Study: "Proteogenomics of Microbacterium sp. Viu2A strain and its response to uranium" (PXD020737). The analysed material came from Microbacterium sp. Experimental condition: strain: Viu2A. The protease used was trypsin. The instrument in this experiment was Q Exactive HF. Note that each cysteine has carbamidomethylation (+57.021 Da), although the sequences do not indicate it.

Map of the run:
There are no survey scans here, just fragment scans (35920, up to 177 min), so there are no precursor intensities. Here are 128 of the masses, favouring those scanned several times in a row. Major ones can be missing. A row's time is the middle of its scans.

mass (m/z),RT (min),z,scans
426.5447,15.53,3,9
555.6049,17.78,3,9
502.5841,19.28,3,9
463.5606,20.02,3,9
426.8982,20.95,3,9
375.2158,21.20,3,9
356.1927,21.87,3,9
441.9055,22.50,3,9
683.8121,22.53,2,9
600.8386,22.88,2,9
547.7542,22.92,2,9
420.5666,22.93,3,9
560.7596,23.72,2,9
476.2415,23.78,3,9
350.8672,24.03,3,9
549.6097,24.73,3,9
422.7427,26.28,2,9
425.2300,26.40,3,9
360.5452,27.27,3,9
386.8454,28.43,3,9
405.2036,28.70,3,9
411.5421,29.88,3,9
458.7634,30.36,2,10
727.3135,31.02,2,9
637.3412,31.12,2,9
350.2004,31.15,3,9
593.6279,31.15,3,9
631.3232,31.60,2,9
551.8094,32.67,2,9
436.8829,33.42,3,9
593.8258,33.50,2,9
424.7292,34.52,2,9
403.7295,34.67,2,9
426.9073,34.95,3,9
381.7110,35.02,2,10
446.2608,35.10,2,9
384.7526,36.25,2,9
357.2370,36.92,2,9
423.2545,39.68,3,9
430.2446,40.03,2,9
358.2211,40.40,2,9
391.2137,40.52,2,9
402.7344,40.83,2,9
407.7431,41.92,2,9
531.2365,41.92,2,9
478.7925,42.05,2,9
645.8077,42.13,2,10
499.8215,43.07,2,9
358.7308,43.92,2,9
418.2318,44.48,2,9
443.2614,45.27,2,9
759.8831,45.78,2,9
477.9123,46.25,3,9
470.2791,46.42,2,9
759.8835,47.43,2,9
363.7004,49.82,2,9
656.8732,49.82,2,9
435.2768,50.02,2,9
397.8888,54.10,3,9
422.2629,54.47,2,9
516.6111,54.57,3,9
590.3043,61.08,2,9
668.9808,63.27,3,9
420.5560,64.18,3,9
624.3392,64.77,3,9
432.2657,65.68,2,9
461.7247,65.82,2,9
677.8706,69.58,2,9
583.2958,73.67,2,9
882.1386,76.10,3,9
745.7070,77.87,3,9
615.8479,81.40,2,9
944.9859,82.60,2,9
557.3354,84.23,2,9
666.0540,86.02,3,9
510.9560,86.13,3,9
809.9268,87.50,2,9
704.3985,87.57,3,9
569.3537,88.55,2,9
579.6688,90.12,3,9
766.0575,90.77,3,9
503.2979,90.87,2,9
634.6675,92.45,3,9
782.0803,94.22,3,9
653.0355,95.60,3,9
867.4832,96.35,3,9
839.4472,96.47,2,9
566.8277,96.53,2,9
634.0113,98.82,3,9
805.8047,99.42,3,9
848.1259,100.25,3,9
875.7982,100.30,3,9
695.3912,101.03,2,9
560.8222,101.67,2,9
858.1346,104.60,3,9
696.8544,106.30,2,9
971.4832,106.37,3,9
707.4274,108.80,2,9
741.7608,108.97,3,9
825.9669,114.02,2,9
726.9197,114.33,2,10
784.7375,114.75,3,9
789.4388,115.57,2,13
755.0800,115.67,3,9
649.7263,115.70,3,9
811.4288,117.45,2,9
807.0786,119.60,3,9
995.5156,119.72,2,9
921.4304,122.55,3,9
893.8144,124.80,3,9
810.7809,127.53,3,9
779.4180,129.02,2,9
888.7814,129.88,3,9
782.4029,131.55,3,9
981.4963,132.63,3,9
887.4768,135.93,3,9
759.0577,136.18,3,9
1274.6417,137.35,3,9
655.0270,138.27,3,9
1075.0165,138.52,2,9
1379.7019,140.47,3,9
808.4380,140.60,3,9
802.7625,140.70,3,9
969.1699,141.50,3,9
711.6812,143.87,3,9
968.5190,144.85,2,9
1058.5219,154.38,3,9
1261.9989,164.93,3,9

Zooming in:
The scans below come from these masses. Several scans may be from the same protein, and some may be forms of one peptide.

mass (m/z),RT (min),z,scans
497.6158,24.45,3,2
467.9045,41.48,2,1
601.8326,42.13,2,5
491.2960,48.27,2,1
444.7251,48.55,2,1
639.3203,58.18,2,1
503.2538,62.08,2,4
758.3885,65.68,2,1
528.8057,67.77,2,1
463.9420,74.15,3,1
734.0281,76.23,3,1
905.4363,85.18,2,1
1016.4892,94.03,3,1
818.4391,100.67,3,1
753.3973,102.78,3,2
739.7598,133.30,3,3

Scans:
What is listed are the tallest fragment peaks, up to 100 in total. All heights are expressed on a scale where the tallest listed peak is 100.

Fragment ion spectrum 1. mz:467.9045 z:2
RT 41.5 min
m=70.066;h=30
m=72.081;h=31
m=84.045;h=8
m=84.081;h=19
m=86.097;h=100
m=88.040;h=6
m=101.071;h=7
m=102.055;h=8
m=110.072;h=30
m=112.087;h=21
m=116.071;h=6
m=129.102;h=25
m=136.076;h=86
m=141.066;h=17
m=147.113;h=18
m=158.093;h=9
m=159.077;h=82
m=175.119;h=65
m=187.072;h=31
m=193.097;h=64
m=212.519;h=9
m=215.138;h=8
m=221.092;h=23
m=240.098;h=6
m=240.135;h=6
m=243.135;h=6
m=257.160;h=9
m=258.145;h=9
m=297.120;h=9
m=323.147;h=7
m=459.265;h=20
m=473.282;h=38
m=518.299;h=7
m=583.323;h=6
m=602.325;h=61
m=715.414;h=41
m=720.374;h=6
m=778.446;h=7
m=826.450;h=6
Candidates: unassigned

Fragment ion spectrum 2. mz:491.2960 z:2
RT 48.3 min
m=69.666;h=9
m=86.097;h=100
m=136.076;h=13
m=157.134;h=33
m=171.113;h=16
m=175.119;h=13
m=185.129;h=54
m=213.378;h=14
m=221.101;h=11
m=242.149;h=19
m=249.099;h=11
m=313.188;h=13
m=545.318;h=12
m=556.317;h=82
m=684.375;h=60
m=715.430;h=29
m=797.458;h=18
Candidates:
1. LALGAPVNAR	probable
Source protein: Amine oxidase domain-containing protein (MLI01_24880, A0A4Y4BCG7, Microbacterium maritypicum)
Matched peaks:
175.119 → y1
556.317 → y5
684.375 → y7
797.458 → y8
185.129 → b2
157.134 → a2
171.113 → LG internal
242.149 → ALG internal
313.188 → ALGA internal
86.097 → imm L/I

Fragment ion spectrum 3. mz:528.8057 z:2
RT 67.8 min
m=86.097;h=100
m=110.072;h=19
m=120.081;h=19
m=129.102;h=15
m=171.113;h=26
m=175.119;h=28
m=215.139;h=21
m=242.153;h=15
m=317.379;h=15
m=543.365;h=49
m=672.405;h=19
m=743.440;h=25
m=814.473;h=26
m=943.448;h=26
Candidates:
1. ELAAEAIALR	secure
Source protein: Aminoglycoside phosphotransferase domain-containing protein (MLI01_17330, A0A4Y4B521, Microbacterium maritypicum)
Matched peaks:
175.119 → y1
543.365 → y5
672.405 → y6
743.440 → y7
814.473 → y8
215.139 → a2
86.097 → imm L/I

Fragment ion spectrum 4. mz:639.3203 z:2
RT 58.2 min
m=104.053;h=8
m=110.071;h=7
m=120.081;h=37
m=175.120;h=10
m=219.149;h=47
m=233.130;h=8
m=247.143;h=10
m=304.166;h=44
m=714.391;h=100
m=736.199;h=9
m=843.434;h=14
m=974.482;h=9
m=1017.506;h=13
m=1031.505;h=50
Candidates:
1. VFGMEPAGNVTR	probable
Source protein: UMP kinase (pyrH, A0ACD4B1L8, Microbacterium maritypicum)
Matched peaks:
175.120 → y1
714.391 → y7
843.434 → y8
974.482 → y9
1031.505 → y10
247.143 → b2
304.166 → b3
219.149 → a2
104.053 → imm M
120.081 → imm F

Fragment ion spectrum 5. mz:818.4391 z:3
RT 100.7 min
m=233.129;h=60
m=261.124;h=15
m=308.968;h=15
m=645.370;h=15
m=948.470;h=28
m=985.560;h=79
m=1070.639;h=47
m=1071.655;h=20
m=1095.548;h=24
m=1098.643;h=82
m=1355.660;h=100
Candidates:
1. GRVVIFGAGAGLPYFSTDTVAAQR	uncertain
Source protein: UMP kinase (pyrH, A0ACD4B1L8, Microbacterium maritypicum), if the peptide is right
Matched peaks:
645.370 → y6
948.470 → y9
1095.548 → y10
1355.660 → y12
985.560 → b11
1098.643 → b12
233.129 → PY-28 internal
261.124 → PY internal

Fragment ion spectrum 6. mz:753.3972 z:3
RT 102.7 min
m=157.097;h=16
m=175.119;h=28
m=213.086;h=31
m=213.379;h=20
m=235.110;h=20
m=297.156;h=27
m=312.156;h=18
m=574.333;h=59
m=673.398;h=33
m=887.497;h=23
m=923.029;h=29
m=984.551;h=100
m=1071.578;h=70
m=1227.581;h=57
Candidates:
1. LSGEAFGAGQLGVSPDVVSQIAR	probable
Source protein: UMP kinase (pyrH, A0ACD4B1L8, Microbacterium maritypicum)
Matched peaks:
175.119 → y1
574.333 → y5
673.398 → y6
887.497 → y8
984.551 → y9
1071.578 → y10
157.097 → GV internal
213.086 → PD internal
312.156 → PDV internal

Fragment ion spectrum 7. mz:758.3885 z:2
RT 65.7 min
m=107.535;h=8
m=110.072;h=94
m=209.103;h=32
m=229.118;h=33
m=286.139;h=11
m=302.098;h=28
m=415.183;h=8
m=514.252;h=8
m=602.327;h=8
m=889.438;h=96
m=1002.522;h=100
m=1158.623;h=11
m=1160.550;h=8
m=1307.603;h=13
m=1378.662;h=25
Candidates:
1. LDEGVLGTEVAEQR	probable
Source protein: CCA tRNA nucleotidyltransferase (F6W70_17030, A0AAD3WZQ4, Microbacterium maritypicum)
Matched peaks:
602.327 → y5
889.438 → y8
1002.522 → y9
1158.623 → y11
229.118 → b2
415.183 → b4
514.252 → b5
286.139 → EGV internal
302.098 → DEG internal

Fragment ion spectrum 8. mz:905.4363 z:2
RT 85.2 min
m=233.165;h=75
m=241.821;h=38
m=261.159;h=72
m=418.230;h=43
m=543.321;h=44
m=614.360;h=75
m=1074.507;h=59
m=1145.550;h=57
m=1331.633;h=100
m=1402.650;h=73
Candidates:
1. LFFAGEATDEDAPGTLR	probable
Source protein: Amine oxidase domain-containing protein (MLI01_24880, A0A4Y4BCG7, Microbacterium maritypicum)
Matched peaks:
543.321 → y5
614.360 → y6
1074.507 → y10
1145.550 → y11
1331.633 → y13
1402.650 → y14
261.159 → b2
233.165 → a2

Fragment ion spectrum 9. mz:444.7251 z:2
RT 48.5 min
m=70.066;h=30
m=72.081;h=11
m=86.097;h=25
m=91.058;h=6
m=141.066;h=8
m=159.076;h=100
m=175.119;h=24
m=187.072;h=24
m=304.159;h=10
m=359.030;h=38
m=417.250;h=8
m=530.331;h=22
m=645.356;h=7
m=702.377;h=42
Candidates:
1. DAGDLLER	secure
Source protein: CCA tRNA nucleotidyltransferase (F6W70_17030, A0AAD3WZQ4, Microbacterium maritypicum)
Matched peaks:
175.119 → y1
304.159 → y2
417.250 → y3
530.331 → y4
645.356 → y5
702.377 → y6
187.072 → b2
159.076 → a2
86.097 → imm L/I

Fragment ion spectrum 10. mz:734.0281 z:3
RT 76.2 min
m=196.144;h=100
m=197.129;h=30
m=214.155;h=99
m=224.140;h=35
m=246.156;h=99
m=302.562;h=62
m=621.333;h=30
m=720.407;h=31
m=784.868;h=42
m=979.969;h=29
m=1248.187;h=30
Candidates:
1. QIVQYPDRYSDDVFVEAR	probable
Source protein: Prephenate dehydratase (pheA, A0ACD4B4W1, Microbacterium maritypicum)
Matched peaks:
246.156 → y2
621.333 → y5
720.407 → y6
784.868 → y13^2+
979.969 → y16^2+
224.140 → b2-18
214.155 → a2

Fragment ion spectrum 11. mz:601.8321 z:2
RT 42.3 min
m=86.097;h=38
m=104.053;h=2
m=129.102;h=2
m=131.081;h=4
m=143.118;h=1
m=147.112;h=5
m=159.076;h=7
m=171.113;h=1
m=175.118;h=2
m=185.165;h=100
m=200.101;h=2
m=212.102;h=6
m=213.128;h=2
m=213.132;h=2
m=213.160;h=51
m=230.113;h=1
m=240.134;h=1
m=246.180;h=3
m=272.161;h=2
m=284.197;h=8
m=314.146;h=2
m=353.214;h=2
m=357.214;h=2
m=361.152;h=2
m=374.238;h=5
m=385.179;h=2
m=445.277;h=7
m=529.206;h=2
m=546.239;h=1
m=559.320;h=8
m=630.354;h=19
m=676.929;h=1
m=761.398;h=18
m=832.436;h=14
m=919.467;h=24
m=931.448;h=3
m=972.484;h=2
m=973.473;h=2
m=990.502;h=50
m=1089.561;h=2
Candidates:
1. LVASAMANAQVK	secure
Source protein: 50S ribosomal protein L22 (rplV, A0ACD4B4S6, Microbacterium maritypicum)
Matched peaks:
147.112 → y1
246.180 → y2
374.238 → y3
445.277 → y4
559.320 → y5
630.354 → y6
761.398 → y7
832.436 → y8
919.467 → y9
990.502 → y10
1089.561 → y11
213.160 → b2
284.197 → b3
129.102 → y1-18
357.214 → y3-17
972.484 → y10-18
973.473 → y10-17
353.214 → b4-18
185.165 → a2
131.081 → AS-28 internal
143.118 → VA-28 internal
159.076 → AS internal
171.113 → VA internal
200.101 → AQ internal
212.102 → ASA-18 internal
230.113 → ASA internal
314.146 → NAQ internal
361.152 → ASAM internal
385.179 → ANAQ internal
86.097 → imm L/I
104.053 → imm M

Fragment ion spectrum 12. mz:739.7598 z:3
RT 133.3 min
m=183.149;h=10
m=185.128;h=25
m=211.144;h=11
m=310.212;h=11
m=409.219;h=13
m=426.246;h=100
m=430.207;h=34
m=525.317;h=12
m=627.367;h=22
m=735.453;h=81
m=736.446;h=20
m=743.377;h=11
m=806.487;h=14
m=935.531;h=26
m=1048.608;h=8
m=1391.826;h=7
Candidates:
1. ALVTELLPGFQIEAPLVPPGR	probable
Source protein: Aminoglycoside phosphotransferase domain-containing protein (MLI01_17330, A0A4Y4B521, Microbacterium maritypicum)
Matched peaks:
426.246 → y4
525.317 → y5
735.453 → y7
806.487 → y8
935.531 → y9
1048.608 → y10
185.128 → b2
627.367 → b6
409.219 → y4-17
183.149 → LP-28 internal
211.144 → LP internal
310.212 → PLV internal
430.207 → PGFQ internal

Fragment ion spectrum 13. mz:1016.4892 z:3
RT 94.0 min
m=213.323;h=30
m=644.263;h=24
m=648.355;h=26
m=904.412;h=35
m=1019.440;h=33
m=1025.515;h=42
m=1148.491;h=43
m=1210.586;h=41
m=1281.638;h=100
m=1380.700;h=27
Candidates:
1. ADRDGEFLDEKDLYVANAYVDEGTTLK	probable
Source protein: 50S ribosomal protein L22 (rplV, A0ACD4B4S6, Microbacterium maritypicum)
Matched peaks:
648.355 → y6
1025.515 → y9
1210.586 → y11
1281.638 → y12
1380.700 → y13
644.263 → b6
904.412 → b8
1019.440 → b9
1148.491 → b10

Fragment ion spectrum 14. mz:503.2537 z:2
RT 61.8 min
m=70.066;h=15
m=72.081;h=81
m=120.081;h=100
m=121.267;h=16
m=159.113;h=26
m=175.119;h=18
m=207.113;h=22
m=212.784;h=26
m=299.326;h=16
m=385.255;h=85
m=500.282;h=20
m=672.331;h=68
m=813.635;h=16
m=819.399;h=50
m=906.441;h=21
Candidates:
1. VSFGDDPLR	secure
Source protein: CCA tRNA nucleotidyltransferase (F6W70_17030, A0AAD3WZQ4, Microbacterium maritypicum)
Matched peaks:
175.119 → y1
385.255 → y3
500.282 → y4
672.331 → y6
819.399 → y7
159.113 → a2
70.066 → imm P
72.081 → imm V
120.081 → imm F

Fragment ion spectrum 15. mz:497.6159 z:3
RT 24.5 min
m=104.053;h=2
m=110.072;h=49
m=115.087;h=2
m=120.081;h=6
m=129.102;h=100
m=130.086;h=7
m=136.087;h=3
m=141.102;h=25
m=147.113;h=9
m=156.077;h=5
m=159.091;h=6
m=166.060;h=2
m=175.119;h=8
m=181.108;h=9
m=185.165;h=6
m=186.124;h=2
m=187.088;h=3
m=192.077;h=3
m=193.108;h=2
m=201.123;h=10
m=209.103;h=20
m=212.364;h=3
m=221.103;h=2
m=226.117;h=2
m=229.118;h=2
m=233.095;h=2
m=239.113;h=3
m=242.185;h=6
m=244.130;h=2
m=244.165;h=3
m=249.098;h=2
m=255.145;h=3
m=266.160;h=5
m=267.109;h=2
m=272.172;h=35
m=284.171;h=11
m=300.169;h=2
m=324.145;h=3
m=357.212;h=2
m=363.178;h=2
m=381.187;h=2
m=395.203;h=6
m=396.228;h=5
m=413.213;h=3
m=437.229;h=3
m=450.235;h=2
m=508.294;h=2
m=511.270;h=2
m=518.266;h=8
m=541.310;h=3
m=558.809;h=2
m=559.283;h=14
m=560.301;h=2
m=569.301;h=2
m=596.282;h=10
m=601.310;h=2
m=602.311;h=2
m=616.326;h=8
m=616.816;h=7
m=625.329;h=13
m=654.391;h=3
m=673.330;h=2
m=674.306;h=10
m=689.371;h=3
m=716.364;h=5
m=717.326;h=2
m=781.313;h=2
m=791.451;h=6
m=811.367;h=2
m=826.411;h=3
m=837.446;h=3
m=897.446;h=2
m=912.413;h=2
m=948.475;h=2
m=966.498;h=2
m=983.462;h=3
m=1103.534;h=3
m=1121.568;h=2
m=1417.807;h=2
Candidates:
1. IKDLTEHLKEHK	secure
Source protein: 30S ribosomal protein S15 (rpsO, A0ACD4B244, Microbacterium maritypicum)
Matched peaks:
147.113 → y1
284.171 → y2
413.213 → y3
541.310 → y4
654.391 → y5
791.451 → y6
396.228 → y6^2+
511.270 → y8^2+
625.329 → y10^2+
689.371 → y11^2+
242.185 → b2
357.212 → b3
837.446 → b7
129.102 → y1-18
130.086 → y1-17
266.160 → y2-18
395.203 → y3-18
558.809 → y9-18^2+
616.326 → y10-18^2+
616.816 → y10-17^2+
110.072 → imm H

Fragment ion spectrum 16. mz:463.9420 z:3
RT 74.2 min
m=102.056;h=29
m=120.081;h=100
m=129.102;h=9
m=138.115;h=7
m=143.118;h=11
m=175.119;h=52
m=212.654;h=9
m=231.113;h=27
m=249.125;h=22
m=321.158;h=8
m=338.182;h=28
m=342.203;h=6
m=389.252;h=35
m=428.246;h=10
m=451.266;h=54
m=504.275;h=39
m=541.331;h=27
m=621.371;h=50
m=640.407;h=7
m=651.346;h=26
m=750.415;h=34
Candidates:
1. AKEVLVEGLLYR	secure
Source protein: Succinyl-diaminopimelate desuccinylase (dapE, A0AAJ5V8N6, Microbacterium maritypicum)
Matched peaks:
175.119 → y1
338.182 → y2
451.266 → y3
621.371 → y5
750.415 → y6
428.246 → b4
541.331 → b5
640.407 → b6
321.158 → y2-17
342.203 → EVL internal
102.056 → imm E

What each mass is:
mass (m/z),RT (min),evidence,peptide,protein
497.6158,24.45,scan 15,IKDLTEHLKEHK,rpsO
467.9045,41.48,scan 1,not assigned,-
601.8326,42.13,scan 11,LVASAMANAQVK,rplV
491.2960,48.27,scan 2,LALGAPVNAR,Amine oxidase domain-containing protein (A0A4Y4BCG7)
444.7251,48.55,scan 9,DAGDLLER,CCA tRNA nucleotidyltransferase (A0AAD3WZQ4)
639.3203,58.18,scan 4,VFGMEPAGNVTR,pyrH
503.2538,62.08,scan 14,VSFGDDPLR,CCA tRNA nucleotidyltransferase (A0AAD3WZQ4)
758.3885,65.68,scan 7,LDEGVLGTEVAEQR,CCA tRNA nucleotidyltransferase (A0AAD3WZQ4)
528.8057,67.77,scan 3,ELAAEAIALR,Aminoglycoside phosphotransferase domain-containing protein (A0A4Y4B521)
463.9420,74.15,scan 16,AKEVLVEGLLYR,dapE
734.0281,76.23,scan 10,QIVQYPDRYSDDVFVEAR,pheA
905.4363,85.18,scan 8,LFFAGEATDEDAPGTLR,Amine oxidase domain-containing protein (A0A4Y4BCG7)
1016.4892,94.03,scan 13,ADRDGEFLDEKDLYVANAYVDEGTTLK,rplV
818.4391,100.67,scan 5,GRVVIFGAGAGLPYFSTDTVAAQR (uncertain),"pyrH, if the peptide is right"
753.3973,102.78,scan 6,LSGEAFGAGQLGVSPDVVSQIAR,pyrH
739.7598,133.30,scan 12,ALVTELLPGFQIEAPLVPPGR,Aminoglycoside phosphotransferase domain-containing protein (A0A4Y4B521)

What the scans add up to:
- Scans 2 and 8: 2 peptides of Amine oxidase domain-containing protein (MLI01_24880, A0A4Y4BCG7, Microbacterium maritypicum). These scans cover residues 80-106 of its 450 residues.
- Scans 3 and 12: 2 peptides of Aminoglycoside phosphotransferase domain-containing protein (MLI01_17330, A0A4Y4B521, Microbacterium maritypicum). These scans cover residues 85-94 and 122-142 of its 477 residues.
- Scans 4 and 6: 2 peptides of UMP kinase (pyrH, A0ACD4B1L8, Microbacterium maritypicum). These scans cover residues 14-36 and 214-225 of its 238 residues. Scan 5 may belong here too.
- Scans 7, 9 and 14: 3 peptides of CCA tRNA nucleotidyltransferase (F6W70_17030, A0AAD3WZQ4, Microbacterium maritypicum). These scans cover residues 165-173, 370-377 and 453-466 of its 475 residues.
- Scans 11 and 13: 2 peptides of 50S ribosomal protein L22 (rplV, A0ACD4B4S6, Microbacterium maritypicum). These scans cover residues 51-89 of its 132 residues.